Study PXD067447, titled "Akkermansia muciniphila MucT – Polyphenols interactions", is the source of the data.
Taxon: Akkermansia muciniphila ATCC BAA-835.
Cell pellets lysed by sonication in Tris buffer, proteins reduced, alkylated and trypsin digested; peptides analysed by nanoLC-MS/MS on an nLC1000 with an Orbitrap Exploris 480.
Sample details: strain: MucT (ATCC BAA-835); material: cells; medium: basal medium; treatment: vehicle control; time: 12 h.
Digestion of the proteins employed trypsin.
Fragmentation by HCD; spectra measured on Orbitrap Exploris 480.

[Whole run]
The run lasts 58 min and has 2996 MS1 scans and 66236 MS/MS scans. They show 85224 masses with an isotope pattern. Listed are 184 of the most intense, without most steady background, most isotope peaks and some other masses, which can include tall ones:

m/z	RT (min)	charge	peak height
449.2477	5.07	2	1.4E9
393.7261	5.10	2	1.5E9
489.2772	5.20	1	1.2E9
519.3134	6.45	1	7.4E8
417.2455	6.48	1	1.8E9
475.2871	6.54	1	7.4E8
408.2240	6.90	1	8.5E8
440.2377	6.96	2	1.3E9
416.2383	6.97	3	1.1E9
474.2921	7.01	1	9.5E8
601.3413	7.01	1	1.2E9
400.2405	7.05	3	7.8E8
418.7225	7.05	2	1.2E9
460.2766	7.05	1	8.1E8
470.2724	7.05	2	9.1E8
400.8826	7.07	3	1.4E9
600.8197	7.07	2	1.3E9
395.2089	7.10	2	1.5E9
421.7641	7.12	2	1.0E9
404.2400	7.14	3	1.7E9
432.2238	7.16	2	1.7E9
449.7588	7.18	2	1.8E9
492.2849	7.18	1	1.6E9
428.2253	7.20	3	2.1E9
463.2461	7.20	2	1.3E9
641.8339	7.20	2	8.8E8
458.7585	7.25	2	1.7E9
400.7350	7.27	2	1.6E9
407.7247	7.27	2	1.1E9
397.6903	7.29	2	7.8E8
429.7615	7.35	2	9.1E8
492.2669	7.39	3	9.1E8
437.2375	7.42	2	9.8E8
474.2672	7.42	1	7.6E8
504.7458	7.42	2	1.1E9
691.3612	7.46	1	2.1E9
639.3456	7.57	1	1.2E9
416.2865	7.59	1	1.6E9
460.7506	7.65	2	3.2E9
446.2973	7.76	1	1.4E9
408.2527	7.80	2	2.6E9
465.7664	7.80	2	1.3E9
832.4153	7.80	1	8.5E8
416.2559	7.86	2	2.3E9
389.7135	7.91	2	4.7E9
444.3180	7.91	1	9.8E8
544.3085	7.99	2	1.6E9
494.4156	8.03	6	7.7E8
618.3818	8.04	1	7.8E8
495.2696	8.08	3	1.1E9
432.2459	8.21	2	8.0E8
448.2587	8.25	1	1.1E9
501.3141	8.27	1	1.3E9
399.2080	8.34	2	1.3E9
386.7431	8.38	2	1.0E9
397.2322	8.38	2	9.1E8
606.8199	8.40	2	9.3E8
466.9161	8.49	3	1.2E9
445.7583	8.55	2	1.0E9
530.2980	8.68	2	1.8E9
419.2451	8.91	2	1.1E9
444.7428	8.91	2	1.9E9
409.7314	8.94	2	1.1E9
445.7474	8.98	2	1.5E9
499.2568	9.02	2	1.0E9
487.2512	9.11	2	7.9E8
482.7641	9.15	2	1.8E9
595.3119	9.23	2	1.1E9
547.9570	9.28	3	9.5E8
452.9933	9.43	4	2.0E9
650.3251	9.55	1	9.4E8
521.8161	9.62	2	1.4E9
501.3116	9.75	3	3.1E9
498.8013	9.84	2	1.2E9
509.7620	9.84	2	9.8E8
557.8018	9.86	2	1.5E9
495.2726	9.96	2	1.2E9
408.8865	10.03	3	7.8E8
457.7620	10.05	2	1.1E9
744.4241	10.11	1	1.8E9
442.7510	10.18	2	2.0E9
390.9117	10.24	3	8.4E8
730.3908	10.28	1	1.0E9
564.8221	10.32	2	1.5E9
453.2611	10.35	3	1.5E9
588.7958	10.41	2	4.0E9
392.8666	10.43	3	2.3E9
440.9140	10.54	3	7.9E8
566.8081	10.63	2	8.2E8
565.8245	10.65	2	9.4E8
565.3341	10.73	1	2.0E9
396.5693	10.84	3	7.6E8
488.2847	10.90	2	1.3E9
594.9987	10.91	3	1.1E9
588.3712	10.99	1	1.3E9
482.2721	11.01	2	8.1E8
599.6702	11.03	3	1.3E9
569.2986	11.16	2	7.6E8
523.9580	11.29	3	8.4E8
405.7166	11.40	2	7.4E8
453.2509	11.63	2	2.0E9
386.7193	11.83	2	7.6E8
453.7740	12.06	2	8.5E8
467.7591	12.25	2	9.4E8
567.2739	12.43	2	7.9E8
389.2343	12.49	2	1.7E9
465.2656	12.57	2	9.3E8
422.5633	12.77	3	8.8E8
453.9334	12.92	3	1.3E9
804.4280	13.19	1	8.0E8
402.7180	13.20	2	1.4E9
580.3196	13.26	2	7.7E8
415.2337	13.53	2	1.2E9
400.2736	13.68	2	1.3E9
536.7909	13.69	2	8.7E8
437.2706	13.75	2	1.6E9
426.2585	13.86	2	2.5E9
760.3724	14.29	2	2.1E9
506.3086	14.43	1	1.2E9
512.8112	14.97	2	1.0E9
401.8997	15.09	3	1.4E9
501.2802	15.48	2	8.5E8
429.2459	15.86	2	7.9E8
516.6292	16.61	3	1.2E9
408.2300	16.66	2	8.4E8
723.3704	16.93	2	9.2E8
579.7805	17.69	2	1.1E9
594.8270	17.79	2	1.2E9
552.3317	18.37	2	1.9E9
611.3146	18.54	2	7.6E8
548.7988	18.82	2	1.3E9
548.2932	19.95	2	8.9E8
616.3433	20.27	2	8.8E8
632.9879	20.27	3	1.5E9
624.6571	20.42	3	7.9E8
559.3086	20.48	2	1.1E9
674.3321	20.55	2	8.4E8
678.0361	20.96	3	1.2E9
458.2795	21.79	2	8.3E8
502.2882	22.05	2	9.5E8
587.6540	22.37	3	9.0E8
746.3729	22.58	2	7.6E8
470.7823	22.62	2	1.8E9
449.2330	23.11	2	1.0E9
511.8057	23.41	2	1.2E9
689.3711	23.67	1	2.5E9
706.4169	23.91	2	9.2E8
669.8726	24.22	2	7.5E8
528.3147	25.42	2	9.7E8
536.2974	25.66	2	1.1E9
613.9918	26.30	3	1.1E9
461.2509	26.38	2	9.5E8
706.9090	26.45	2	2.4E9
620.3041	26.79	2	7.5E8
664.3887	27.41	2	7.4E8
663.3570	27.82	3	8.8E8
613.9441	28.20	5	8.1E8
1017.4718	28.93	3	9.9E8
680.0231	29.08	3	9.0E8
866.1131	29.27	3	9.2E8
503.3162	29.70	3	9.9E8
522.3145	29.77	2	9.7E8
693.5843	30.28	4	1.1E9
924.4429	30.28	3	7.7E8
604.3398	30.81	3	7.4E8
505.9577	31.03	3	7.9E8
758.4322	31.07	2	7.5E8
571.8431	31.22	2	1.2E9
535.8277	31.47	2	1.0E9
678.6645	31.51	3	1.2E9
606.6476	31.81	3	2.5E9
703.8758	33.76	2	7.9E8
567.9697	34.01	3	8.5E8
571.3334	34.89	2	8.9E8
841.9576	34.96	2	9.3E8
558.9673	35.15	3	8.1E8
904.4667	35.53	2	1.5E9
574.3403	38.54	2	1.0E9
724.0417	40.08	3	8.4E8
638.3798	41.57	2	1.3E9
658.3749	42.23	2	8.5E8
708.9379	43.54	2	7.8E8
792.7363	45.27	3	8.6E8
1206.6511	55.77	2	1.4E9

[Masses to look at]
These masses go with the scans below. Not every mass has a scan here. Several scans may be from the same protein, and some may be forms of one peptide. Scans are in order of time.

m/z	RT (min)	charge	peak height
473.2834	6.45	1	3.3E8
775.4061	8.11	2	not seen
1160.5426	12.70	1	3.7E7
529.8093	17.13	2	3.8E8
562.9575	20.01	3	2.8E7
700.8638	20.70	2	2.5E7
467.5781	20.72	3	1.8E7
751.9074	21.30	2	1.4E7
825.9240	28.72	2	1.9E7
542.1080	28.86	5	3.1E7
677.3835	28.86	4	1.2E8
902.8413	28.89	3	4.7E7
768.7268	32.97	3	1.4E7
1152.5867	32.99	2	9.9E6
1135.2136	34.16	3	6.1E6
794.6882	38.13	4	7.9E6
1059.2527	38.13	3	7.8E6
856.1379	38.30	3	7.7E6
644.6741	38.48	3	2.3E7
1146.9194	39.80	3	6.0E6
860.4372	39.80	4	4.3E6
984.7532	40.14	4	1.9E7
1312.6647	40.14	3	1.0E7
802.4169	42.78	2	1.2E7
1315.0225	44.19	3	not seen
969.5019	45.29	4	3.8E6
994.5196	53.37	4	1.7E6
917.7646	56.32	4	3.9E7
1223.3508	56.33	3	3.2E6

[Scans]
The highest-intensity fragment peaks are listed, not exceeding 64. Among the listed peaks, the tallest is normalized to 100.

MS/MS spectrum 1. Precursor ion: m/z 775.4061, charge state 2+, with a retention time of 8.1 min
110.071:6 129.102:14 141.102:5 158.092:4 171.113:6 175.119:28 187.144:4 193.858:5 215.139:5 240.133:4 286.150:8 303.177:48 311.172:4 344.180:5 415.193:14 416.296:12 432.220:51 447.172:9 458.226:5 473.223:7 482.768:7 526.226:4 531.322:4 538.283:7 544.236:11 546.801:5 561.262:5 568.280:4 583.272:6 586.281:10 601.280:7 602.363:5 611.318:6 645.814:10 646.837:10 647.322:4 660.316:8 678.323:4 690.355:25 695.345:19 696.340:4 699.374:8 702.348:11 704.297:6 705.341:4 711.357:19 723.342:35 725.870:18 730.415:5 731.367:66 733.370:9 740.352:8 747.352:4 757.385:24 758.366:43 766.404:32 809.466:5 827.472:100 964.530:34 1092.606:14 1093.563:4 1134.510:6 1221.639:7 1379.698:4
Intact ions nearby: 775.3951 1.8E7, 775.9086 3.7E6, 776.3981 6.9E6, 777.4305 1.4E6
Likeliest peptide: VASAEQHPQADRLK (confidence 0.99)
From: Phenylalanine--tRNA ligase beta subunit (pheT, B2UP38)
Matched peaks: 827.47 [y7] | 723.34 [b7] | 964.53 [y8] | 766.40 [parent-H2O(2+)] | 690.36 [y12(2+)] | 695.35 [a7] | 725.87 [y13(2+)] | 129.10 [y1-H2O] | 1092.61 [y9] | 416.30 [y3] | 702.35 [b13(2+)] | 645.81 [b12(2+)] | 646.84 [y11(2+)] | 586.28 [b6] | 482.77 [y8(2+)] | 1221.64 [y10] | 538.28 [y9-NH3(2+)] | 611.32 [y10(2+)] | 171.11 [b2] | 1134.51 [b11] | 110.07 [Imm-H] | 730.42 [y6] | 546.80 [y9(2+)] | 458.23 [b5] | 809.47 [y7-H2O] | 602.36 [y5] | 531.32 [y4] | 568.28 [b6-H2O] | 240.13 [b3-H2O] | 1379.70 [y12] | 311.17 [b4-H2O] | 705.34 [b7-H2O]

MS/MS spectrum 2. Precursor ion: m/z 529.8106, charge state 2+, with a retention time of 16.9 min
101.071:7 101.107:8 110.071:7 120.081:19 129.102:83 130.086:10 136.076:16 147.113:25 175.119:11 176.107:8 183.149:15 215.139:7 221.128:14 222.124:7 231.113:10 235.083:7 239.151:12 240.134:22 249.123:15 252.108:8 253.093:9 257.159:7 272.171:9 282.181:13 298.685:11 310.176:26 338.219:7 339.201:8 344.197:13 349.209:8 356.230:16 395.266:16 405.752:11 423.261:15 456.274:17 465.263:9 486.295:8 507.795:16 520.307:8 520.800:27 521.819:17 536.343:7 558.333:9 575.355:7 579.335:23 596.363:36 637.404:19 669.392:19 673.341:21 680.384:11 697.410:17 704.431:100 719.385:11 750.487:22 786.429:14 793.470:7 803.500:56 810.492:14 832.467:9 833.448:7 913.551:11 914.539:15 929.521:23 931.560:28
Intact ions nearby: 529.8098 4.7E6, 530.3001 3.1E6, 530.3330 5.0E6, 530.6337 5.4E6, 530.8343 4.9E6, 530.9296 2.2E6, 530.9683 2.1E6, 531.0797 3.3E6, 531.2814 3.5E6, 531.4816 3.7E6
Likeliest peptide: FTLTPARPR (confidence 0.99)
From: Phenylalanine--tRNA ligase beta subunit (pheT, B2UP38)
Matched peaks: 596.36 [y5] | 520.80 [parent-H2O(2+)] | 579.34 [y5-NH3] | 120.08 [Imm-F] | 456.27 [y8(2+)] | 697.41 [y6] | 249.12 [b2] | 221.13 [a2] | 810.49 [y7] | 344.20 [b3-H2O] | 298.69 [y5(2+)] | 405.75 [y7(2+)] | 175.12 [y1] | 680.38 [y6-NH3] | 231.11 [b2-H2O] | 272.17 [y2] | 349.21 [y6(2+)] | 793.47 [y7-NH3]
Probable second peptide in the scan: KQVPAILYK (2+, m/z 530.33): 147.11 [y1] | 257.16 [b2] | 310.18 [y2] | 356.23 [b3] | 423.26 [y3] | 536.34 [y4] | 637.40 [b6] | 704.43 [y6] | 750.49 [b7] | 803.50 [y7] | 913.55 [b8] | 931.56 [y8]

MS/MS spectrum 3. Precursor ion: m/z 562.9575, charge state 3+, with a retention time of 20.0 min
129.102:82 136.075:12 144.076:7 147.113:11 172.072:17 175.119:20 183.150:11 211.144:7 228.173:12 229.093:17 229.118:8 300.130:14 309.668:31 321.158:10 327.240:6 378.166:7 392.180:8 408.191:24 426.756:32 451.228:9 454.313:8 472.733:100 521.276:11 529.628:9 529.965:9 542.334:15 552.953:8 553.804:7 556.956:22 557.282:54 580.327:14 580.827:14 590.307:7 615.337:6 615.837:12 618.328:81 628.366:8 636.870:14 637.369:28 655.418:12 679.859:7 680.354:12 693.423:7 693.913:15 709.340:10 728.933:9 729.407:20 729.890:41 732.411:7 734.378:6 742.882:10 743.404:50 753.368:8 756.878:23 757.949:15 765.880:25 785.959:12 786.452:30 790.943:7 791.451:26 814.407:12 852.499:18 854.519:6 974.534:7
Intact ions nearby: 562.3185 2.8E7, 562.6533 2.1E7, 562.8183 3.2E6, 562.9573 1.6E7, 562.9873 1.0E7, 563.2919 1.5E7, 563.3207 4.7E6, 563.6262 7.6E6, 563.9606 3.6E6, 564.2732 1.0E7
Likeliest peptide: RLALSSDSSYRFER (confidence 0.99)
From: Phenylalanine--tRNA ligase beta subunit (pheT, B2UP38)
Matched peaks: 472.73 [y7(2+)] | 557.28 [parent-NH3(3+)] | 743.40 [b7] | 765.88 [y13(2+)] | 756.88 [b13(2+)] | 556.96 [parent-H2O(3+)] | 175.12 [y1] | 136.08 [Imm-Y] | 709.34 [y12(2+)] | 451.23 [y3] | 753.37 [y5-NH3] | 454.31 [b4] | 590.31 [y4-NH3]

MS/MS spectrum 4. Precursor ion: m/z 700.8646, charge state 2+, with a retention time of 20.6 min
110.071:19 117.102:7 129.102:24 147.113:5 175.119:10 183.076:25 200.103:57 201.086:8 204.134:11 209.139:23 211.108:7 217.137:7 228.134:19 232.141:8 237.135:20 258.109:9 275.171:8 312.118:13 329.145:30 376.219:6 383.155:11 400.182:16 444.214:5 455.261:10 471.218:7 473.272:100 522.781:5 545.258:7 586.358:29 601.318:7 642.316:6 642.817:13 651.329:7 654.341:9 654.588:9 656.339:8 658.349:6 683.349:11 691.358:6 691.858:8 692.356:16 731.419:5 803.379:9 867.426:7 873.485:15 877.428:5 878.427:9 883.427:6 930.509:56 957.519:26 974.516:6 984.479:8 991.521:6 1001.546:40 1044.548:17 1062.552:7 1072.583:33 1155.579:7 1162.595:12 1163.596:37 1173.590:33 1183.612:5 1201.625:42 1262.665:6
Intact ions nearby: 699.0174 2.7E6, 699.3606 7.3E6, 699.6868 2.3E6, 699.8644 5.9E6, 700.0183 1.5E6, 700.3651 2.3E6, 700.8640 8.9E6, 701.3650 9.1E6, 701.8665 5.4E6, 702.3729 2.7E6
Likeliest peptide: VQESPEWLKER (confidence 0.99)
From: Phenylalanine--tRNA ligase beta subunit (pheT, B2UP38)
Matched peaks: 1173.59 [y9] | 957.52 [y7] | 228.13 [b2] | 1044.55 [y8] | 692.36 [parent-NH3(2+)] | 642.82 [y10-NH3(2+)] | 175.12 [y1] | 691.86 [parent-H2O(2+)] | 651.33 [y10(2+)] | 1155.58 [y9-H2O] | 211.11 [b2-NH3] | 642.32 [y10-H2O(2+)] | 444.21 [b4] | 731.42 [y5] | 522.78 [y8(2+)]

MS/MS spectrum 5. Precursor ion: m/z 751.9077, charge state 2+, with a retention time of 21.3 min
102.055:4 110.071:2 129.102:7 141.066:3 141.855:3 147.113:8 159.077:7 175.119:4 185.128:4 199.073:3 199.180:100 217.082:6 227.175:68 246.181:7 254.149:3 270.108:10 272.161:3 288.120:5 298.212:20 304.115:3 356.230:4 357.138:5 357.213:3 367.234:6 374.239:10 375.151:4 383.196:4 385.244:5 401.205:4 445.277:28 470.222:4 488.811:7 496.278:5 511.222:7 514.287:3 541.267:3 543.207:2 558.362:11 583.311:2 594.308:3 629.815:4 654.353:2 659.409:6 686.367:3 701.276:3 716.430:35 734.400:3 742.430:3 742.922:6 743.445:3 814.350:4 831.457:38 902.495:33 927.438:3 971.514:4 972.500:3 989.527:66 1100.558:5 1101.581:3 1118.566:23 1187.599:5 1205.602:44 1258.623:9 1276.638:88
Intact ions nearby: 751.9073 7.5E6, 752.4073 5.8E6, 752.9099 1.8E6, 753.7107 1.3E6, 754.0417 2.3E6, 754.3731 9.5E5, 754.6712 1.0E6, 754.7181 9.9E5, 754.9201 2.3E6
Likeliest peptide: LIASESADGTIAQVK (confidence 0.99)
From: Phenylalanine--tRNA ligase beta subunit (pheT, B2UP38)
Matched peaks: 199.18 [a2] | 1276.64 [y13] | 227.18 [b2] | 989.53 [y10] | 1205.60 [y12] | 831.46 [y8] | 716.43 [y7] | 902.50 [y9] | 445.28 [y4] | 1118.57 [y11] | 298.21 [b3] | 558.36 [y5] | 270.11 [internal-ASE-H2O] | 374.24 [y3] | 1258.62 [y13-H2O] | 147.11 [y1] | 246.18 [y2] | 159.08 [internal-AS] | 129.10 [y1-H2O] | 217.08 [internal-SE] | 367.23 [b4-H2O] | 659.41 [y6] | 1100.56 [y11-H2O] | 496.28 [b5-H2O] | 288.12 [internal-ASE] | 1187.60 [y12-H2O] | 385.24 [b4] | 971.51 [y10-H2O] | 401.21 [internal-IASE] | 629.82 [y13-H2O(2+)] | 102.06 [Imm-E] | 375.15 [internal-ASES] | 356.23 [y3-H2O] | 185.13 [internal-IA] | 514.29 [b5] | 927.44 [b10-H2O] | 141.07 [internal-AS-H2O] | 254.15 [internal-IAS-H2O] | 272.16 [internal-IAS] | 199.07 [internal-SE-H2O] | 972.50 [y10-NH3] | 304.12 [internal-SES] | 357.21 [y3-NH3] | 583.31 [b6-H2O]

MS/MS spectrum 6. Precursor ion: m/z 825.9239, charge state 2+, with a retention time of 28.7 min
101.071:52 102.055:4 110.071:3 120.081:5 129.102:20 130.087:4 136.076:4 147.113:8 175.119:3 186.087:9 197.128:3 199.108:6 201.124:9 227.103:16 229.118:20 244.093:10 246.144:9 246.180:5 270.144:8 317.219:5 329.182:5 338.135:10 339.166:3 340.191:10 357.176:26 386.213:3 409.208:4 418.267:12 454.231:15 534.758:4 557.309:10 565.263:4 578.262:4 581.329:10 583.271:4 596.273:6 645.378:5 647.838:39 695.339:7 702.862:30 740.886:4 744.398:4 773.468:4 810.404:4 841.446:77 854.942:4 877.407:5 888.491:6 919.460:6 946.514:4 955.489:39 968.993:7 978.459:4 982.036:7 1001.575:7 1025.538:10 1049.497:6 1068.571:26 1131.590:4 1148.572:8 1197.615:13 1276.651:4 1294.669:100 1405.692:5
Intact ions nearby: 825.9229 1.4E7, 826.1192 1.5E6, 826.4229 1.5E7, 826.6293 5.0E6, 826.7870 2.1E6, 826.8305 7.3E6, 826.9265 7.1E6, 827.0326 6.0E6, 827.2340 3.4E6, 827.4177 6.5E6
Likeliest peptide: LDQPELNPYYTAVK (confidence 0.99)
From: Phenylalanine--tRNA ligase beta subunit (pheT, B2UP38)
Matched peaks: 1294.67 [y11] | 841.45 [y7] | 101.07 [Imm-Q] | 955.49 [y8] | 647.84 [y11(2+)] | 702.86 [y12-H2O(2+)] | 1068.57 [y9] | 357.18 [b3] | 229.12 [b2] | 129.10 [y1-H2O] | 227.10 [internal-PE] | 454.23 [b4] | 1197.62 [y10] | 418.27 [y4] | 244.09 [internal-DQ] | 581.33 [y5] | 201.12 [a2] | 147.11 [y1] | 695.34 [internal-PYYTAV] | 199.11 [internal-PE-CO] | 596.27 [internal-PYYTA] | 329.18 [a3] | 1405.69 [y12-NH3] | 317.22 [y3] | 246.18 [y2] | 583.27 [b5] | 565.26 [b5-H2O] | 744.40 [y6] | 130.09 [y1-NH3] | 1276.65 [y11-H2O] | 136.08 [Imm-Y] | 810.40 [b7] | 102.06 [Imm-E] | 339.17 [b3-H2O]

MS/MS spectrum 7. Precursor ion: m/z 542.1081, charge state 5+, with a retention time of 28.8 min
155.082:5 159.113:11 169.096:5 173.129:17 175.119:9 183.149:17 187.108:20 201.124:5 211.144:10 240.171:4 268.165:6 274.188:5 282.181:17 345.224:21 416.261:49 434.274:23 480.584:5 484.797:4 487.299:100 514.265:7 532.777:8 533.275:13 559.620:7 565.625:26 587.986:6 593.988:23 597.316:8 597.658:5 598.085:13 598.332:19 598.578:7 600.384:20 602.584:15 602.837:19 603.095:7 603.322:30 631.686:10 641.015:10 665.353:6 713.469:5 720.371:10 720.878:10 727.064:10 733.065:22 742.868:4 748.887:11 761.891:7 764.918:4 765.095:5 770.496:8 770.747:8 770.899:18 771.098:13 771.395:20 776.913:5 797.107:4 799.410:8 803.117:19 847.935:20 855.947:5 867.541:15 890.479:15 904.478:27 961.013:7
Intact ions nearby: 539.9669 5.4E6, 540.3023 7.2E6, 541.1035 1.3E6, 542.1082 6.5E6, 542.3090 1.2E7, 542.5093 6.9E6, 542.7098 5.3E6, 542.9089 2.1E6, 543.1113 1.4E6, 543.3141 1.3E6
Likeliest peptide: VSLPLSEDHSVLRPAHTPGLIAAAVR (confidence 0.99)
From: Phenylalanine--tRNA ligase beta subunit (pheT, B2UP38)
Matched peaks: 487.30 [y5] | 416.26 [y4] | 434.27 [y9(2+)] | 733.07 [y21(3+)] | 345.22 [y3] | 600.38 [y6] | 187.11 [b2] | 803.12 [y23(3+)] | 282.18 [b3-H2O] | 173.13 [internal-SL-CO] | 183.15 [internal-LP-CO] | 867.54 [y9] | 159.11 [a2] | 211.14 [internal-LP] | 175.12 [y1] | 268.17 [internal-PGL] | 665.35 [b19(3+)] | 201.12 [internal-SL] | 155.08 [internal-PG] | 274.19 [y2] | 713.47 [y7] | 169.10 [b2-H2O] | 484.80 [y10(2+)]

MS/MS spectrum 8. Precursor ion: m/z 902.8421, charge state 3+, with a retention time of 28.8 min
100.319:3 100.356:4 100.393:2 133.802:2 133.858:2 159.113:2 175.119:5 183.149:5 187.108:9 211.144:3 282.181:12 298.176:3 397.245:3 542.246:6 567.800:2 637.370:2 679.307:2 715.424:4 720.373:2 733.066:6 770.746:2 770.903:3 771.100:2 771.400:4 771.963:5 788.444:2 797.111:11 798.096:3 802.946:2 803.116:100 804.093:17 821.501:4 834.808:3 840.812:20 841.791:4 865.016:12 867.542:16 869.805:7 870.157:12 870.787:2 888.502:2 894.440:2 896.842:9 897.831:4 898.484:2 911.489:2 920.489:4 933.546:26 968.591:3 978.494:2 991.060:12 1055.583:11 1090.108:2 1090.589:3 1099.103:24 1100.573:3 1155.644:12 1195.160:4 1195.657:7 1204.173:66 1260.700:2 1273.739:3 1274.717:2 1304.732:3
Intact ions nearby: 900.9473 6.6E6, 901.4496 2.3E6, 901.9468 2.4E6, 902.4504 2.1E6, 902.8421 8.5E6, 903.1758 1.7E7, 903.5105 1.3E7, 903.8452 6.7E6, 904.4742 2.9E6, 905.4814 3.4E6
The same neutral mass as scan 7, in a different charge state and at about the same time. Recurring here: scan 7's b2, y1, y9 and y23(3+).
Likeliest peptide: VSLPLSEDHSVLRPAHTPGLIAAAVR (confidence 0.99)
From: Phenylalanine--tRNA ligase beta subunit (pheT, B2UP38)
Matched peaks: 803.12 [y23(3+)] | 1204.17 [y23(2+)] | 933.55 [y18(2+)] | 1099.10 [y21(2+)] | 840.81 [y24(3+)] | 867.54 [y9] | 282.18 [b3-H2O] | 991.06 [y19(2+)] | 865.02 [y17(2+)] | 1155.64 [y22(2+)] | 1055.58 [y20(2+)] | 896.84 [parent-H2O(3+)] | 187.11 [b2] | 1195.66 [y23-NH3(2+)] | 542.25 [internal-PLSED] | 175.12 [y1] | 771.96 [y15(2+)] | 183.15 [internal-LP-CO] | 715.42 [y14(2+)] | 1195.16 [y23-H2O(2+)] | 920.49 [b17(2+)] | 821.50 [y16(2+)] | 211.14 [internal-LP] | 1273.74 [y13] | 397.25 [b4] | 968.59 [y10] | 298.18 [internal-SLP] | 1090.59 [y21-NH3(2+)] | 159.11 [a2] | 1260.70 [y24(2+)] | 978.49 [b9] | 637.37 [y13(2+)] | 679.31 [internal-PLSEDH] | 911.49 [b17-H2O(2+)]

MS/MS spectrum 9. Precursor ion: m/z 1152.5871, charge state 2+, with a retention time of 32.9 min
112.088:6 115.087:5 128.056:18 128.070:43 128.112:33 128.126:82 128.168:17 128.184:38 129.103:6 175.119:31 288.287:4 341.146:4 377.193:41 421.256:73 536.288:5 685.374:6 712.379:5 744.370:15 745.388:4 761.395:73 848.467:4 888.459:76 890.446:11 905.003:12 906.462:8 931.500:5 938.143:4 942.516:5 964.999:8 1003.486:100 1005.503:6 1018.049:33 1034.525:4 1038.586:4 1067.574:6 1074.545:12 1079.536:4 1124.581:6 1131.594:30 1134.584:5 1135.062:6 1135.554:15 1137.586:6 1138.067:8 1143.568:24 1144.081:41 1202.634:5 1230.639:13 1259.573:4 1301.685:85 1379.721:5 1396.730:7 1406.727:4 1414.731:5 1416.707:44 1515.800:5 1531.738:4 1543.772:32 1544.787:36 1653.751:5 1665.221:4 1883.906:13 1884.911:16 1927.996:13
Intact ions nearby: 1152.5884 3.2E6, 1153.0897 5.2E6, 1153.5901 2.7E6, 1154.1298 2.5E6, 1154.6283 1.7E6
Likeliest peptide: GYRPVSIDDAGVALEPAGDFVR (confidence 0.99)
From: Phenylalanine--tRNA ligase beta subunit (pheT, B2UP38)
Matched peaks: 1003.49 [b9] | 1301.69 [y13] | 888.46 [b8] | 421.26 [y3] | 761.40 [y7] | 1416.71 [y14] | 1144.08 [parent-NH3(2+)] | 377.19 [b3] | 1544.79 [b15 iso1] | 1543.77 [b15] | 175.12 [y1] | 1143.57 [parent-H2O(2+)] | 1884.91 [b19 iso1] | 744.37 [y7-NH3] | 1928.00 [y19] | 1230.64 [y12] | 1883.91 [b19] | 1074.55 [y10] | 890.45 [y8] | 1396.73 [b14-H2O] | 112.09 [Imm-R-NH3] | 536.29 [y4] | 1414.73 [b14] | 341.15 [internal-PAGD] | 1531.74 [y15]

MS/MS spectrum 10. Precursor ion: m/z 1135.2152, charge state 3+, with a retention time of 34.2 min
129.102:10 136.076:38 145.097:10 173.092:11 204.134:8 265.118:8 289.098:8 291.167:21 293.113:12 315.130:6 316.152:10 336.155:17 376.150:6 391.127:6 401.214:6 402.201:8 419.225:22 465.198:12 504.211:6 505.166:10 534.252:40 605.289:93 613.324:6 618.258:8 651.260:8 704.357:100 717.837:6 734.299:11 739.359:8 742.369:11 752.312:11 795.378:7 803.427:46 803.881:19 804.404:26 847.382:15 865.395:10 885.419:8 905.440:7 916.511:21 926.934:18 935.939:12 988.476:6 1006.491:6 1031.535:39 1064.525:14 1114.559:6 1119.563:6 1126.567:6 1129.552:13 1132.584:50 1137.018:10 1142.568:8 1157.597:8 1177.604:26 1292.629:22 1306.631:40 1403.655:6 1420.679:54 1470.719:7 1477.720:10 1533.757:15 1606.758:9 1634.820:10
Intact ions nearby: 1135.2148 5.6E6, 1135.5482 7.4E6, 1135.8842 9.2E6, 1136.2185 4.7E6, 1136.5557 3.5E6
Likeliest peptide: TAYEGETIKALDGQEYTLNC[Propionamide]TDLVVADQSGK (confidence 0.90)
From: Phenylalanine--tRNA ligase beta subunit (pheT, B2UP38)
Matched peaks: 704.36 [y7] | 605.29 [y6] | 1420.68 [y13] | 1132.58 [y11] | 803.43 [y8] | 1306.63 [y12] | 534.25 [y5] | 1031.54 [y10] | 136.08 [Imm-Y] | 1177.60 [b11] | 1292.63 [b12] | 419.23 [y4] | 916.51 [y9] | 291.17 [y3] | 803.88 [b15(2+)] | 926.93 [b17-H2O(2+)] | 336.16 [b3] | 1533.76 [y14] | 847.38 [b8-H2O] | 1064.53 [b10] | 935.94 [b17(2+)] | 293.11 [internal-YE] | 465.20 [b4] | 734.30 [b7-H2O] | 173.09 [b2] | 752.31 [b7] | 1477.72 [b14] | 865.40 [b8] | 145.10 [a2] | 129.10 [y1-H2O] | 1606.76 [b15] | 402.20 [y4-NH3] | 739.36 [b14(2+)] | 265.12 [internal-YT] | 885.42 [b16(2+)] | 289.10 [internal-NC[Propionamide]] | 651.26 [b6] | 204.13 [y2] | 1403.66 [y13-NH3] | 315.13 [internal-GQE] | 504.21 [b5-H2O] | 391.13 [internal-C[Propionamide]TD] | 401.21 [y4-H2O]

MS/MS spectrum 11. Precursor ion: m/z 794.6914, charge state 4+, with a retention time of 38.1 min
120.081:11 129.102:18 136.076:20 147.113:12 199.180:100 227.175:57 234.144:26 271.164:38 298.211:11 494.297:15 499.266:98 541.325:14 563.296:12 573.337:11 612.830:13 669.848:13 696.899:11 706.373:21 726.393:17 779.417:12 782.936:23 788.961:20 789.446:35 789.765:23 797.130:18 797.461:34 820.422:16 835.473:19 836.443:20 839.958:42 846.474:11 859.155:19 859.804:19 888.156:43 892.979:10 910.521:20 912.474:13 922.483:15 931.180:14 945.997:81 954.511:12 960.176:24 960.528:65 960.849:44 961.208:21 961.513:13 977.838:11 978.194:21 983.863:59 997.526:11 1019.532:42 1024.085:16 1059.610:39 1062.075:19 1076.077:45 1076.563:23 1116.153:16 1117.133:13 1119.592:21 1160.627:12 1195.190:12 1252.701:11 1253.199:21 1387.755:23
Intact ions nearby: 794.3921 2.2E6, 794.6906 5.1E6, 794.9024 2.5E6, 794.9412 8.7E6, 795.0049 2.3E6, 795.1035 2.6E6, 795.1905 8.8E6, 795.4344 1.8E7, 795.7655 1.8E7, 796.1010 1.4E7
Likeliest peptide: LIASESADGTIAQVKDALPLRPLQDGDLIR (confidence 0.99)
From: Phenylalanine--tRNA ligase beta subunit (pheT, B2UP38)
Matched peaks: 199.18 [a2] | 983.86 [y28(3+)] | 227.18 [b2] | 888.16 [y25(3+)] | 1059.61 [y19(2+)] | 797.46 [y22(3+) iso1] | 960.18 [y27(3+)] | 1387.76 [y26-NH3(2+)] | 1253.20 [y23(2+) iso1] | 788.96 [y14(2+)] | 910.52 [y16(2+)] | 859.16 [y24(3+)] | 835.47 [y23(3+)] | 797.13 [y22(3+)] | 1024.09 [y18(2+)] | 1116.15 [y20(2+)] | 931.18 [y26(3+)] | 912.47 [y8-NH3] | 1195.19 [y22(2+)] | 573.34 [y5] | 997.53 [b20(2+)] | 298.21 [b3] | 696.90 [y12(2+)] | 846.47 [y15(2+)] | 1252.70 [y23(2+)]
Probable second peptide in the scan: RRLDIPMDQVNLLNPDFLSK (3+, m/z 795.43): 147.11 [y1] | 234.14 [y2] | 494.30 [y4] | 541.33 [b4] | 820.42 [y7] | 1160.63 [y10]

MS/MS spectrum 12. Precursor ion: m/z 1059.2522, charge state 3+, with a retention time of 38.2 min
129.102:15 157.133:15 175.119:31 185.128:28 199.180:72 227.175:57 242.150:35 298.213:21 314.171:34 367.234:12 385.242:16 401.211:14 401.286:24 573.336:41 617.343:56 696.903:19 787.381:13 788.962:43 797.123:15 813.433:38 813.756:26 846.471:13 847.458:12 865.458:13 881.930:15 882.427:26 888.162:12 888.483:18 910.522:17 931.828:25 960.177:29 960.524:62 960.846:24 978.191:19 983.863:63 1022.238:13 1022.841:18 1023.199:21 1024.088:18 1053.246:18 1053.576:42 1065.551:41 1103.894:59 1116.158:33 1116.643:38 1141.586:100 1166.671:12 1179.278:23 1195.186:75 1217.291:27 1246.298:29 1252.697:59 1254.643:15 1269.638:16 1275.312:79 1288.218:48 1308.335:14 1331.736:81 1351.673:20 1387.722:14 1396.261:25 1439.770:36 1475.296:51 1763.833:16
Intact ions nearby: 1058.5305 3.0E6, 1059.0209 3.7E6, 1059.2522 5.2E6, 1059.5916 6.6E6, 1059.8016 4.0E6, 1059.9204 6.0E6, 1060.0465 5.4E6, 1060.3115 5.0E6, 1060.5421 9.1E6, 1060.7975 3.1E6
Same neutral mass as scan 11, in a different charge state and at about the same time. Shared peaks include that scan's y15(2+), y16(2+), y18(2+), y20(2+), y22(2+), y23(2+), y27(3+) and y28(3+).
Likeliest peptide: LIASESADGTIAQVKDALPLRPLQDGDLIR (confidence 0.99)
From: Phenylalanine--tRNA ligase beta subunit (pheT, B2UP38)
Matched peaks: 1331.74 [y25(2+)] | 1195.19 [y22(2+)] | 199.18 [a2] | 983.86 [y28(3+)] | 1252.70 [y23(2+)] | 227.18 [b2] | 1475.30 [y28(2+)] | 1288.22 [y24(2+)] | 788.96 [y14(2+)] | 1053.58 [parent-NH3(3+)] | 573.34 [y5] | 1439.77 [y27(2+)] | 242.15 [internal-LQ] | 1116.16 [y20(2+)] | 175.12 [y1] | 960.18 [y27(3+)] | 185.13 [internal-IA] | 1396.26 [y26(2+)] | 401.29 [y3] | 298.21 [b3] | 696.90 [y12(2+)] | 1053.25 [parent-H2O(3+)] | 1024.09 [y18(2+)] | 910.52 [y16(2+)] | 385.24 [b4] | 157.13 [internal-IA-CO] | 1387.72 [y26-NH3(2+)] | 846.47 [y15(2+)] | 787.38 [b8] | 1166.67 [y21(2+)] | 367.23 [b4-H2O]

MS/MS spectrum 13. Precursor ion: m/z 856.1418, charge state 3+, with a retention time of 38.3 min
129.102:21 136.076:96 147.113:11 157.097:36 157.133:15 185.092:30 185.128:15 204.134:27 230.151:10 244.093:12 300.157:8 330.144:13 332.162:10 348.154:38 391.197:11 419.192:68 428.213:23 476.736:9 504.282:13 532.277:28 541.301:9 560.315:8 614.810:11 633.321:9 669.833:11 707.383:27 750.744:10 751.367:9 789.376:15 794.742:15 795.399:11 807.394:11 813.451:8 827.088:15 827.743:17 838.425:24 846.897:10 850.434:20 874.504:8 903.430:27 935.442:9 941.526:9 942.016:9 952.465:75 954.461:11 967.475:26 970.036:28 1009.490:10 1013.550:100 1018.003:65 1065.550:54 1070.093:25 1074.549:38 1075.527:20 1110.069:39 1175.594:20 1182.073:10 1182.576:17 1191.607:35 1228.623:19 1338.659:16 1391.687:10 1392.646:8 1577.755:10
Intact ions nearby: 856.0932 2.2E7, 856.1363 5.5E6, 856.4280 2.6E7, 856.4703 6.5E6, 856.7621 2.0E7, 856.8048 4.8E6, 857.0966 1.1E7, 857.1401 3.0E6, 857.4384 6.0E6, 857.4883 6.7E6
Likeliest peptide: ALDQISGGSISHEEGTRILTALGLK (confidence 0.90)
From: Phenylalanine--tRNA ligase beta subunit (pheT, B2UP38)
Matched peaks: 1013.55 [y20(2+)] | 970.04 [y19(2+)] | 1070.09 [y21(2+)] | 428.21 [b4] | 129.10 [y1-H2O] | 157.13 [a2] | 185.13 [b2] | 147.11 [y1] | 541.30 [b5] | 941.53 [y18(2+)] | 300.16 [b3]
Probable second peptide in the scan: SPYAITKLDGEYYLNMFRAEGK (3+, m/z 856.09): 185.09 [b2] | 204.13 [y2] | 348.15 [b3] | 419.19 [b4] | 532.28 [b5] | 560.32 [y5] | 633.32 [b6] | 707.38 [y6] | 838.43 [y7] | 874.50 [b8] | 952.47 [y8] | 1065.55 [y9] | 1175.59 [b11] | 1228.62 [y10] | 1338.66 [b12] | 1391.69 [y11]

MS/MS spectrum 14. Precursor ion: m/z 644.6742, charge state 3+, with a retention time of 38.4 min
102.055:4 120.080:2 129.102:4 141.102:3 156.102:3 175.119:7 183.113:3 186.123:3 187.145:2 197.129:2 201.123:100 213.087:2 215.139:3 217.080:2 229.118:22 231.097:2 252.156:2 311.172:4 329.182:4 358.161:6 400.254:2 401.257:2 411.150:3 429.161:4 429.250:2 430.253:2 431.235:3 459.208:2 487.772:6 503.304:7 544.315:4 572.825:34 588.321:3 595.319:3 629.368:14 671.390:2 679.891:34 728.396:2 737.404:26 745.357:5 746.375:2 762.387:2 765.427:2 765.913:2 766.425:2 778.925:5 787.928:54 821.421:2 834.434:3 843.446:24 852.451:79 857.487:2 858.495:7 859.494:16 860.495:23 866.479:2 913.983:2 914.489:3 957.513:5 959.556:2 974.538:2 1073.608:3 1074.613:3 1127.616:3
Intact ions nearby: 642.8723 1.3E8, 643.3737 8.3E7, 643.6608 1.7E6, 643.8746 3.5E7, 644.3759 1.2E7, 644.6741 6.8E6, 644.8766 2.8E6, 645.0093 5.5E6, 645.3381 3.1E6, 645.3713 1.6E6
Likeliest peptide: DIETDTLGILVSGDRTAR (confidence 0.99)
From: Phenylalanine--tRNA ligase beta subunit (pheT, B2UP38)
Matched peaks: 201.12 [a2] | 852.45 [y16(2+)] | 787.93 [y15(2+)] | 572.83 [y11(2+)] | 679.89 [y13(2+)] | 737.40 [y14(2+)] | 843.45 [y8-H2O] | 229.12 [b2] | 629.37 [y12(2+)] | 503.30 [y4] | 175.12 [y1] | 487.77 [y9(2+)] | 358.16 [b3] | 957.51 [y9-NH3] | 745.36 [y7-NH3] | 778.93 [y15-H2O(2+)] | 102.06 [Imm-E] | 544.32 [y10(2+)] | 1127.62 [y11-NH3] | 431.24 [y8(2+)] | 215.14 [internal-TL] | 728.40 [y14-H2O(2+)] | 187.15 [internal-TL-CO] | 213.09 [internal-ET-H2O] | 974.54 [y9] | 762.39 [y7] | 217.08 [internal-TD] | 252.16 [y4(2+)] | 459.21 [b4] | 197.13 [internal-TL-H2O] | 231.10 [internal-ET]

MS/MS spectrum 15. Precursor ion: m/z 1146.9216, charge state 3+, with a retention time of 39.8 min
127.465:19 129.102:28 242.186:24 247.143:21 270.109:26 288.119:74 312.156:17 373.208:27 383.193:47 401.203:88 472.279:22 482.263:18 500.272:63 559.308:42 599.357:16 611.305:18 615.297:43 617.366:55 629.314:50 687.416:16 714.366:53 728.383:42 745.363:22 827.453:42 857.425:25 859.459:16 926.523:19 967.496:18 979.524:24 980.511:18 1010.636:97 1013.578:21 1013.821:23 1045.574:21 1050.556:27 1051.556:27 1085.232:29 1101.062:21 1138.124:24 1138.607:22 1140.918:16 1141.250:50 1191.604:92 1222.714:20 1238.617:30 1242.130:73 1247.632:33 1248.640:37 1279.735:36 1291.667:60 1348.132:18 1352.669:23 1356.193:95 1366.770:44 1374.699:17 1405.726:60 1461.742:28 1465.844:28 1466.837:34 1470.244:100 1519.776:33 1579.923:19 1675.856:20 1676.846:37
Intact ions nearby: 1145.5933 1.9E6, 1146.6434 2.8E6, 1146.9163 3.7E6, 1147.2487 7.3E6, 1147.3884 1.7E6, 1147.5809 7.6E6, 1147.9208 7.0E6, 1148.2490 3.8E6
Likeliest peptide: ADTLVEVEVTPNRPDLLSHNGMAYELAAISGR (confidence 0.90)
From: Phenylalanine--tRNA ligase beta subunit (pheT, B2UP38)
Matched peaks: 1470.24 [y27(2+)] | 1356.19 [y25(2+)] | 1191.60 [y22(2+)] | 401.20 [b4] | 288.12 [b3] | 1242.13 [y23(2+)] | 500.27 [b5] | 1405.73 [y26(2+)] | 1291.67 [y24(2+)] | 1141.25 [parent-NH3(3+)] | 629.31 [b6] | 383.19 [b4-H2O] | 728.38 [b7] | 1519.78 [y28(2+)] | 1238.62 [y12] | 1461.74 [y27-NH3(2+)] | 1051.56 [y10 iso1] | 373.21 [a4] | 1050.56 [y10] | 270.11 [b3-H2O] | 857.43 [b8] | 979.52 [y9] | 1352.67 [y13] | 745.36 [y14(2+)] | 472.28 [a5] | 1101.06 [b20(2+)] | 1675.86 [y31-NH3(2+)] | 611.31 [b6-H2O] | 482.26 [b5-H2O] | 1140.92 [parent-H2O(3+)] | 687.42 [y7]
Probable second peptide in the scan: FVLKEPMSLPSPIYMPIDSK (2+, m/z 1146.60): 247.14 [b2] | 559.31 [y5] | 617.37 [b5] | 1045.57 [b9] | 1247.63 [y11]

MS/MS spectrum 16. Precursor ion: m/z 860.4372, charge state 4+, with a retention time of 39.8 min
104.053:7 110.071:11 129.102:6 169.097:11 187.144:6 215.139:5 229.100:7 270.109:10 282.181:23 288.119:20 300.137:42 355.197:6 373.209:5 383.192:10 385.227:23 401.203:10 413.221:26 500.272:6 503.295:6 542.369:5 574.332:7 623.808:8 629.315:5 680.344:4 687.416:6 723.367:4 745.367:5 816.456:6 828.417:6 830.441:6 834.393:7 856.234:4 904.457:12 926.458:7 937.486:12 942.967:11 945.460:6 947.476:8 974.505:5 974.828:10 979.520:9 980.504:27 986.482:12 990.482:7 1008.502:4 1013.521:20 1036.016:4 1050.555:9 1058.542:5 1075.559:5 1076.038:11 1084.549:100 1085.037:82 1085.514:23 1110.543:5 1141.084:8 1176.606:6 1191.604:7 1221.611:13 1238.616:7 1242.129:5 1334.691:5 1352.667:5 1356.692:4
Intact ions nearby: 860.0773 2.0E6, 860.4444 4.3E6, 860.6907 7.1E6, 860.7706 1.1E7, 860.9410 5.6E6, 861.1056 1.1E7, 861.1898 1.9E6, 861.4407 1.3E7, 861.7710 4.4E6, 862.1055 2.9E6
Same neutral mass as scan 15, at another charge and at about the same time. Shared peaks include scan 15's y7, y9, y10, y12, y13, y14(2+), y22(2+) and y23(2+).
Likeliest peptide: ADTLVEVEVTPNRPDLLSHNGMAYELAAISGR (confidence 0.99)
From: Phenylalanine--tRNA ligase beta subunit (pheT, B2UP38)
Matched peaks: 980.50 [y27(3+)] | 1013.52 [y28(3+)] | 288.12 [b3] | 904.46 [y25(3+)] | 937.49 [y26(3+)] | 110.07 [Imm-H] | 383.19 [b4-H2O] | 401.20 [b4] | 270.11 [b3-H2O] | 1050.56 [y10] | 979.52 [y9] | 104.05 [Imm-M] | 1238.62 [y12] | 574.33 [y6] | 1191.60 [y22(2+)] | 503.30 [y5] | 816.46 [y8] | 687.42 [y7] | 828.42 [y23(3+)] | 500.27 [b5] | 745.37 [y14(2+)] | 629.32 [b6] | 1352.67 [y13] | 1242.13 [y23(2+)] | 373.21 [a4]
Probable second peptide in the scan: MPALPVSPNAMHIYLDDKGNVQGL (3+, m/z 860.77): 229.10 [b2] | 300.14 [b3] | 413.22 [b4] | 830.44 [y8] | 945.46 [y9] | 1221.61 [y11] | 1334.69 [y12]

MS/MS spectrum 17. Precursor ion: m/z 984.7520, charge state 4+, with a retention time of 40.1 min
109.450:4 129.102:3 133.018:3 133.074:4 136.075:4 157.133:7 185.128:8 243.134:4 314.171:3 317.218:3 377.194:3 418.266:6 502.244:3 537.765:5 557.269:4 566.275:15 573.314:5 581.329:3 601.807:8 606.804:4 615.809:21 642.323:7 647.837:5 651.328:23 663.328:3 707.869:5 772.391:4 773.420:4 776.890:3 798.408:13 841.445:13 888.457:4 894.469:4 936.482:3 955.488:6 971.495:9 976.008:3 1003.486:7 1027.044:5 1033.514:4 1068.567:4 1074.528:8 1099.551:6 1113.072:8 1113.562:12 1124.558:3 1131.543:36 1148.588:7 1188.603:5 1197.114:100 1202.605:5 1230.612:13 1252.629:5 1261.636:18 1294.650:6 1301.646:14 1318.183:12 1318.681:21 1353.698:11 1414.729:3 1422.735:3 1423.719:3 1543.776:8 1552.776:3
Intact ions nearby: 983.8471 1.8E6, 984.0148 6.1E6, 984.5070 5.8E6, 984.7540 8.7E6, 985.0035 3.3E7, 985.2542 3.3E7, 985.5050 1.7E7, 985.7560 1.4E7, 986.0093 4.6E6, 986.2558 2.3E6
Against scan 9, this peptide measures about 1631.82 Da heavier. Shared peaks include scan 9's b3, b8, b9, b14 and b15.
Likeliest peptide: GYRPVSIDDAGVALEPAGDFVRLDQPELNPYYTAVK (confidence 0.99)
From: Phenylalanine--tRNA ligase beta subunit (pheT, B2UP38)
Matched peaks: 1197.11 [y21(2+)] | 1131.54 [b11] | 651.33 [b13(2+)] | 1318.68 [y23(2+) iso1] | 615.81 [b12(2+)] | 1261.64 [y22(2+)] | 566.28 [b11(2+)] | 1301.65 [b13] | 1230.61 [b12] | 841.45 [y7] | 798.41 [y21(3+)] | 1318.18 [y23(2+)] | 1353.70 [y24(2+)] | 1074.53 [b10] | 1543.78 [b15] | 1113.07 [y19(2+)] | 185.13 [internal-AL] | 1003.49 [b9] | 157.13 [internal-AL-CO] | 1148.59 [y20(2+)] | 955.49 [y8] | 418.27 [y4] | 1027.04 [y17(2+)] | 1188.60 [y21-NH3(2+)] | 537.77 [b10(2+)] | 1252.63 [y22-H2O(2+)] | 647.84 [y11(2+)] | 573.31 [b5] | 707.87 [b14(2+)] | 888.46 [b8] | 557.27 [b11-H2O(2+)] | 136.08 [Imm-Y] | 606.80 [b12-H2O(2+)] | 243.13 [internal-LE] | 772.39 [b15(2+)] | 1068.57 [y9] | 1422.74 [y12] | 129.10 [y1-H2O] | 314.17 [internal-ALE] | 581.33 [y5] | 377.19 [b3] | 502.24 [b9(2+)] | 317.22 [y3] | 1414.73 [b14]

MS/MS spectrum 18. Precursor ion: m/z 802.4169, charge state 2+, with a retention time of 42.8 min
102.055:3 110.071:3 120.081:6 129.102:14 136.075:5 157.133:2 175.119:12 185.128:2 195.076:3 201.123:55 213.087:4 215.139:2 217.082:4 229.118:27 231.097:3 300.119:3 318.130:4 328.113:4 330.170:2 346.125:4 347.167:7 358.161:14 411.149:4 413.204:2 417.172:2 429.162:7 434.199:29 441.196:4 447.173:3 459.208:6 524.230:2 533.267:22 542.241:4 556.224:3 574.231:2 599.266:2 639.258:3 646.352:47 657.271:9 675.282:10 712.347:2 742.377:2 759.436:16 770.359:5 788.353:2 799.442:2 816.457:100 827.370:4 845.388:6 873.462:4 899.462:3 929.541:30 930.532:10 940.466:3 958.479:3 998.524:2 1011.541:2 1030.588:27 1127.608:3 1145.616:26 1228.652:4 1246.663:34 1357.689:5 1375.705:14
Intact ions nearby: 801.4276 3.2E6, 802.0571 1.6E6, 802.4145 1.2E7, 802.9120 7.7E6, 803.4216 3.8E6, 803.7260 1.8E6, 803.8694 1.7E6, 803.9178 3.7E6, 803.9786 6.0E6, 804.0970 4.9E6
Compared with scan 14, this peptide measures about 328.18 Da lighter. Recurring here: that scan's b2, b3, b4 and y1. Moved by the same mass: that scan's y7 to 434.20 (y4 here), y9 to 646.35 (y6 here).
Likeliest peptide: DIETDTLGILVSGDR (confidence 0.99)
From: Phenylalanine--tRNA ligase beta subunit (pheT, B2UP38)
Matched peaks: 816.46 [y8] | 201.12 [a2] | 646.35 [y6] | 1246.66 [y12] | 929.54 [y9] | 434.20 [y4] | 1030.59 [y10] | 229.12 [b2] | 1145.62 [y11] | 533.27 [y5] | 759.44 [y7] | 1375.71 [y13] | 358.16 [b3] | 175.12 [y1] | 675.28 [b6] | 657.27 [b6-H2O] | 347.17 [y3] | 459.21 [b4] | 845.39 [b8] | 770.36 [b7-H2O] | 1357.69 [y13-H2O] | 827.37 [b8-H2O] | 318.13 [internal-TDT] | 328.11 [internal-ETD-H2O] | 1228.65 [y12-H2O] | 346.13 [internal-ETD] | 213.09 [internal-ET-H2O] | 441.20 [b4-H2O] | 217.08 [internal-TD] | 102.06 [Imm-E] | 556.22 [b5-H2O] | 940.47 [b9-H2O] | 958.48 [b9] | 231.10 [internal-ET] | 1127.61 [y11-H2O] | 300.12 [internal-TDT-H2O] | 447.17 [internal-ETDT] | 574.23 [b5] | 417.17 [y4-NH3] | 215.14 [internal-TL]

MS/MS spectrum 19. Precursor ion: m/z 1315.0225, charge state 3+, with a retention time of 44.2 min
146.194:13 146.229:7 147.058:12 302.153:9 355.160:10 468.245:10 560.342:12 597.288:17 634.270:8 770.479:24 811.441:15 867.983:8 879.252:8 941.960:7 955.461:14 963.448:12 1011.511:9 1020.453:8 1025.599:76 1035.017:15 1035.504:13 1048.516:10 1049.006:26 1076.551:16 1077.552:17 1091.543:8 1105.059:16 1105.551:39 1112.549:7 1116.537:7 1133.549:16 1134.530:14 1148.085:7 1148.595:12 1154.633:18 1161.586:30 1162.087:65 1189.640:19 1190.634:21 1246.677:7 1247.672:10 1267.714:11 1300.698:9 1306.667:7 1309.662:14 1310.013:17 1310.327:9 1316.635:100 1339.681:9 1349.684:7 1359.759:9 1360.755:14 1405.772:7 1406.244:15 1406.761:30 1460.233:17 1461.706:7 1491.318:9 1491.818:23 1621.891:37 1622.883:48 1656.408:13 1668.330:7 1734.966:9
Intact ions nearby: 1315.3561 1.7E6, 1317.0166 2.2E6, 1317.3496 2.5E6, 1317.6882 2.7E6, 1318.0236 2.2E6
Likeliest peptide: GMLC[Propionamide]SASELGLPDKEHGLWILPQELEPGTPISQVVK (confidence 0.40)
From: Phenylalanine--tRNA ligase beta subunit (pheT, B2UP38), if the peptide is right
Matched peaks: 1025.60 [y10] | 1162.09 [b21(2+) iso1] | 1622.88 [y15 iso1] | 1105.55 [b20(2+) iso1] | 1621.89 [y15] | 1161.59 [b21(2+)] | 770.48 [y7] | 1154.63 [y11] | 597.29 [internal-PQELE] | 1105.06 [b20(2+)] | 1133.55 [b11] | 811.44 [y15(2+)] | 955.46 [b18(2+)] | 560.34 [y5] | 1267.71 [y12] | 355.16 [internal-PQE] | 468.25 [internal-LPQE] | 1048.52 [b19(2+)] | 1734.97 [y16] | 302.15 [b3] | 1020.45 [b10] | 867.98 [y16(2+)] | 634.27 [b6] | 1405.77 [y25(2+)]

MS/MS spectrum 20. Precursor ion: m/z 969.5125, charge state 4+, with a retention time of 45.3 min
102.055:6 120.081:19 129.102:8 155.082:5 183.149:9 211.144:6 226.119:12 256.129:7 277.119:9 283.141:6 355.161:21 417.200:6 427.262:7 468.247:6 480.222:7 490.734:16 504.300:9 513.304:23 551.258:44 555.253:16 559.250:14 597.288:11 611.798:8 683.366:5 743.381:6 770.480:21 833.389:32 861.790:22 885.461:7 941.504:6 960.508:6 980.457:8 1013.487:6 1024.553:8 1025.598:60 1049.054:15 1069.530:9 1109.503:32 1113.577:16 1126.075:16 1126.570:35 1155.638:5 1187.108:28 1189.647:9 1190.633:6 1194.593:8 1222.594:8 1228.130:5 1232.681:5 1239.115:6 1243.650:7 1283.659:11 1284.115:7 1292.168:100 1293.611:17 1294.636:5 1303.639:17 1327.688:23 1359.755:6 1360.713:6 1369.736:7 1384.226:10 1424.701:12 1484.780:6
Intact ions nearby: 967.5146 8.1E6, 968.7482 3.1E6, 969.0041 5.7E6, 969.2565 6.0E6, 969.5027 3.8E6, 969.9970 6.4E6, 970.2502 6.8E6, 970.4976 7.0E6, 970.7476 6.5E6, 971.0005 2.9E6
Likeliest peptide: GMLCSASELGLPDKEHGLWILPQ[Deamidated]ELEPGTPISQVVK at M+2 (confidence 0.30) / GMLCSASELGLPDKEHGLWILPQELEPGTPISQVVK at M+3 (confidence 0.30)
Either deamidation, or the instrument picked a heavier isotope.
From: Phenylalanine--tRNA ligase beta subunit (pheT, B2UP38), if the peptide is right
Matched peaks (best match): 1025.60 [y10] | 1126.57 [b21(2+) iso1] | 513.30 [y10(2+)] | 770.48 [y7] | 1303.64 [b24(2+)] | 1126.08 [b21(2+)] | 1424.70 [b26(2+)] | 1069.53 [b20(2+)] | 504.30 [y10-H2O(2+)] | 129.10 [y1-H2O] | 427.26 [y8-H2O(2+)] | 256.13 [internal-PGT] | 1239.12 [b23(2+)] | 102.06 [Imm-E] | 1294.64 [b24-H2O(2+)]

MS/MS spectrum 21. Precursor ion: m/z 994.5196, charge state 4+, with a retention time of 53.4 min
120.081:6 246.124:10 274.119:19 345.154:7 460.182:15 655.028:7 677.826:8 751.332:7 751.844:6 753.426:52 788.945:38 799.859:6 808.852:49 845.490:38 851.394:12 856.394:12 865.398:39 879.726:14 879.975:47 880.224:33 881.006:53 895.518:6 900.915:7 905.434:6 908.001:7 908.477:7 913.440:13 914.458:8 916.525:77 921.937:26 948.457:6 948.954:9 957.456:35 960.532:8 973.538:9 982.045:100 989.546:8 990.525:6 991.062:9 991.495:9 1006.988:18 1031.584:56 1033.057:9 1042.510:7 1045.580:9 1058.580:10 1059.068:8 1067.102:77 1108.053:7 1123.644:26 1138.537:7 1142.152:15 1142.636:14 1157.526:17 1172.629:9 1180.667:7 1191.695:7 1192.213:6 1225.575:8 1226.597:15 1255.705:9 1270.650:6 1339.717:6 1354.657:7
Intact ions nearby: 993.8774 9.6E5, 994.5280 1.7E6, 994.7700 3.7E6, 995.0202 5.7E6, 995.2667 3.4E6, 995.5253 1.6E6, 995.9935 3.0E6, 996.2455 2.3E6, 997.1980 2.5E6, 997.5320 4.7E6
Likeliest peptide: SWADPRPEQASFEDLLAVMAALAPGHRFTLTPARPR (confidence 0.90)
From: Phenylalanine--tRNA ligase beta subunit (pheT, B2UP38)
Matched peaks: 982.05 [y18(2+)] | 1067.10 [y20(2+)] | 916.53 [y17(2+)] | 1031.58 [y19(2+)] | 881.01 [y16(2+)] | 753.43 [y13(2+)] | 808.85 [b14(2+)] | 865.40 [b15(2+)] | 845.49 [y15(2+)] | 788.95 [y14(2+)] | 957.46 [b17(2+)] | 921.94 [b16(2+)] | 1123.64 [y21(2+)] | 274.12 [b2] | 1006.99 [b18(2+)] | 1226.60 [b23-H2O(2+)] | 460.18 [b4] | 856.39 [b15-H2O(2+)] | 246.12 [a2] | 1058.58 [y20-NH3(2+)] | 973.54 [y18-NH3(2+)] | 1172.63 [y32(3+)] | 948.95 [b17-H2O(2+) iso1] | 908.48 [y33(4+)] | 751.33 [b13(2+)] | 655.03 [y18(3+)] | 1138.54 [b10] | 345.15 [b3] | 120.08 [Imm-F] | 948.46 [b17-H2O(2+)]

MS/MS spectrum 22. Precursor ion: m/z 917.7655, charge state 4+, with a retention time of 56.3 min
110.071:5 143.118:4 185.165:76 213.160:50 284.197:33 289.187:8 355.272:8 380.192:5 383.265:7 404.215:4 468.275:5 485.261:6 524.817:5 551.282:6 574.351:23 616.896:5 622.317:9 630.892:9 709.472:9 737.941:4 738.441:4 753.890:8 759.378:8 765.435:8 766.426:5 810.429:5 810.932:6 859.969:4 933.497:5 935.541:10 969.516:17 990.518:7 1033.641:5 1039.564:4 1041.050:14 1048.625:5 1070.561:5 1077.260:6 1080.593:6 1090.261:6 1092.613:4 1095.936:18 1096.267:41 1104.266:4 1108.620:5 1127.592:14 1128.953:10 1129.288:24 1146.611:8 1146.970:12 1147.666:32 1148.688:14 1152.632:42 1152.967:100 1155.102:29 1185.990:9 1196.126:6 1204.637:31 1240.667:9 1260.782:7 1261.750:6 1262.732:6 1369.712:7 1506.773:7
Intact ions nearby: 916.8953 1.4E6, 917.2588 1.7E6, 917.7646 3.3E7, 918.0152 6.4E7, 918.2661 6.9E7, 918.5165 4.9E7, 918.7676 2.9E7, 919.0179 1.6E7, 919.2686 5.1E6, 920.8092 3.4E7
Likeliest peptide: LVAVGLRPINNIVDITNFVLHELGTPLHAFDAAK (confidence 0.99)
From: Phenylalanine--tRNA ligase beta subunit (pheT, B2UP38)
Matched peaks: 1152.97 [y32(3+) iso1] | 185.17 [a2] | 213.16 [b2] | 1152.63 [y32(3+)] | 1096.27 [y30(3+) iso1] | 284.20 [b3] | 1204.64 [y22(2+)] | 1155.10 [y21(2+)] | 1129.29 [y31(3+) iso1] | 574.35 [b11(2+)] | 1095.94 [y30(3+)] | 969.52 [y9] | 1127.59 [y11] | 1041.05 [y19(2+)] | 1128.95 [y31(3+)] | 622.32 [y6] | 630.89 [b12(2+)] | 709.47 [b7] | 1240.67 [y12] | 759.38 [y7] | 753.89 [y14(2+)] | 289.19 [y3] | 355.27 [a4] | 383.27 [b4] | 990.52 [y18(2+)] | 1369.71 [y13] | 1506.77 [y14] | 1260.78 [b12] | 1196.13 [y22-NH3(2+)] | 810.93 [y15(2+) iso1] | 551.28 [y5] | 485.26 [y9(2+)] | 110.07 [Imm-H] | 1070.56 [y10] | 933.50 [y17(2+)] | 810.43 [y15(2+)] | 380.19 [y7(2+)] | 859.97 [y16(2+)] | 738.44 [b14(2+) iso1] | 737.94 [b14(2+)] | 404.22 [y4]

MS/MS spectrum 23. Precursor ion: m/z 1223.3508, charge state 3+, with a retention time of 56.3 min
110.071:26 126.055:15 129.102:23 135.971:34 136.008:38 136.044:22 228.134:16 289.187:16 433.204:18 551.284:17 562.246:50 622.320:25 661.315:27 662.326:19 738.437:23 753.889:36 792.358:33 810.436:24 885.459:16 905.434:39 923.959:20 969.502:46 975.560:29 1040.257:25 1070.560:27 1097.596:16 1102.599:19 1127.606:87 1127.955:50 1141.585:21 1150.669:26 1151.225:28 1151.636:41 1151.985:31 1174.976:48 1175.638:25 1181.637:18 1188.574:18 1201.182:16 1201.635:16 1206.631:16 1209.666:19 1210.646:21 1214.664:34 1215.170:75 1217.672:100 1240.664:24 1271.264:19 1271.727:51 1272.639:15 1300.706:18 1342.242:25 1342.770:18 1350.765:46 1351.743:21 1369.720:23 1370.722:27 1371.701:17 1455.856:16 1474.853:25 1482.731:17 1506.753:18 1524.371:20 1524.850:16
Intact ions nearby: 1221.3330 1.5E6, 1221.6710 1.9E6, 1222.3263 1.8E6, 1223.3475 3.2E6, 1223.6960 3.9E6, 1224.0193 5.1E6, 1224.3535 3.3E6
Same neutral mass as scan 22, in a different charge state and at about the same time. The peaks in common include that scan's y9, y10, y11, y12, y13, y14, y14(2+) and y15(2+).
Likeliest peptide: LVAVGLRPINNIVDITNFVLHELGTPLHAFDAAK (confidence 0.90)
From: Phenylalanine--tRNA ligase beta subunit (pheT, B2UP38)
Matched peaks: 1217.67 [parent-NH3(3+)] | 1127.61 [y11] | 969.50 [y9] | 753.89 [y14(2+)] | 975.56 [b18(2+)] | 1070.56 [y10] | 1370.72 [y13 iso1] | 110.07 [Imm-H] | 1474.85 [b14] | 622.32 [y6] | 1240.66 [y12] | 810.44 [y15(2+)] | 129.10 [y1-H2O] | 1369.72 [y13] | 1506.75 [y14] | 551.28 [y5] | 1097.60 [y20(2+)] | 289.19 [y3] | 228.13 [internal-AVG]

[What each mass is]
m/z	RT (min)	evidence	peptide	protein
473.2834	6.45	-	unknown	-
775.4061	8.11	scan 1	VASAEQHPQADRLK	pheT
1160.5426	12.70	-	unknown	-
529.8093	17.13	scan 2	FTLTPARPR	pheT
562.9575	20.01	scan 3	RLALSSDSSYRFER	pheT
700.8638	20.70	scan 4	VQESPEWLKER	pheT
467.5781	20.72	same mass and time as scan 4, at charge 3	VQESPEWLKER	pheT
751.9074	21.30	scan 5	LIASESADGTIAQVK	pheT
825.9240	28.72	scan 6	LDQPELNPYYTAVK	pheT
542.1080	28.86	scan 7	VSLPLSEDHSVLRPAHTPGLIAAAVR	pheT
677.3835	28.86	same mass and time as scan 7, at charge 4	VSLPLSEDHSVLRPAHTPGLIAAAVR	pheT
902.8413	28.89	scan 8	VSLPLSEDHSVLRPAHTPGLIAAAVR	pheT
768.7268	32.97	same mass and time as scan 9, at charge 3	GYRPVSIDDAGVALEPAGDFVR	pheT
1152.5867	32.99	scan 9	GYRPVSIDDAGVALEPAGDFVR	pheT
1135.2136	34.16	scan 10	TAYEGETIKALDGQEYTLNC[Propionamide]TDLVVADQSGK	pheT
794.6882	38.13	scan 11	LIASESADGTIAQVKDALPLRPLQDGDLIR	pheT
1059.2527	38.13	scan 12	LIASESADGTIAQVKDALPLRPLQDGDLIR	pheT
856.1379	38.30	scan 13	ALDQISGGSISHEEGTRILTALGLK	pheT
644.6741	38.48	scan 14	DIETDTLGILVSGDRTAR	pheT
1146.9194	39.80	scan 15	ADTLVEVEVTPNRPDLLSHNGMAYELAAISGR	pheT
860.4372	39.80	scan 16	ADTLVEVEVTPNRPDLLSHNGMAYELAAISGR	pheT
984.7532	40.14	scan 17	GYRPVSIDDAGVALEPAGDFVRLDQPELNPYYTAVK	pheT
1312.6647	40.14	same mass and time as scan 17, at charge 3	GYRPVSIDDAGVALEPAGDFVRLDQPELNPYYTAVK	pheT
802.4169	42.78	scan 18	DIETDTLGILVSGDR	pheT
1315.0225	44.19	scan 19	GMLC[Propionamide]SASELGLPDKEHGLWILPQELEPGTPISQVVK (only a guess)	pheT, if the peptide is right
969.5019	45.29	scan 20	GMLCSASELGLPDKEHGLWILPQ[Deamidated]ELEPGTPISQVVK at M+2 (only a guess)	pheT, if the peptide is right
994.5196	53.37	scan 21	SWADPRPEQASFEDLLAVMAALAPGHRFTLTPARPR	pheT
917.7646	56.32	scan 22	LVAVGLRPINNIVDITNFVLHELGTPLHAFDAAK	pheT
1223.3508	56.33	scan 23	LVAVGLRPINNIVDITNFVLHELGTPLHAFDAAK	pheT

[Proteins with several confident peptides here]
- Scans 1, 2, 3, 4, 5, 6, 7, 8, 9, 10, 11, 12, 13, 14, 15, 16, 17, 18, 21, 22 and 23: 17 peptides of Phenylalanine--tRNA ligase beta subunit (pheT, B2UP38). These scans cover residues 51-64, 154-221, 227-271, 280-310, 350-363, 444-468, 546-601 and 629-682 of its 839 residues. Scans 19 and 20 may belong here too.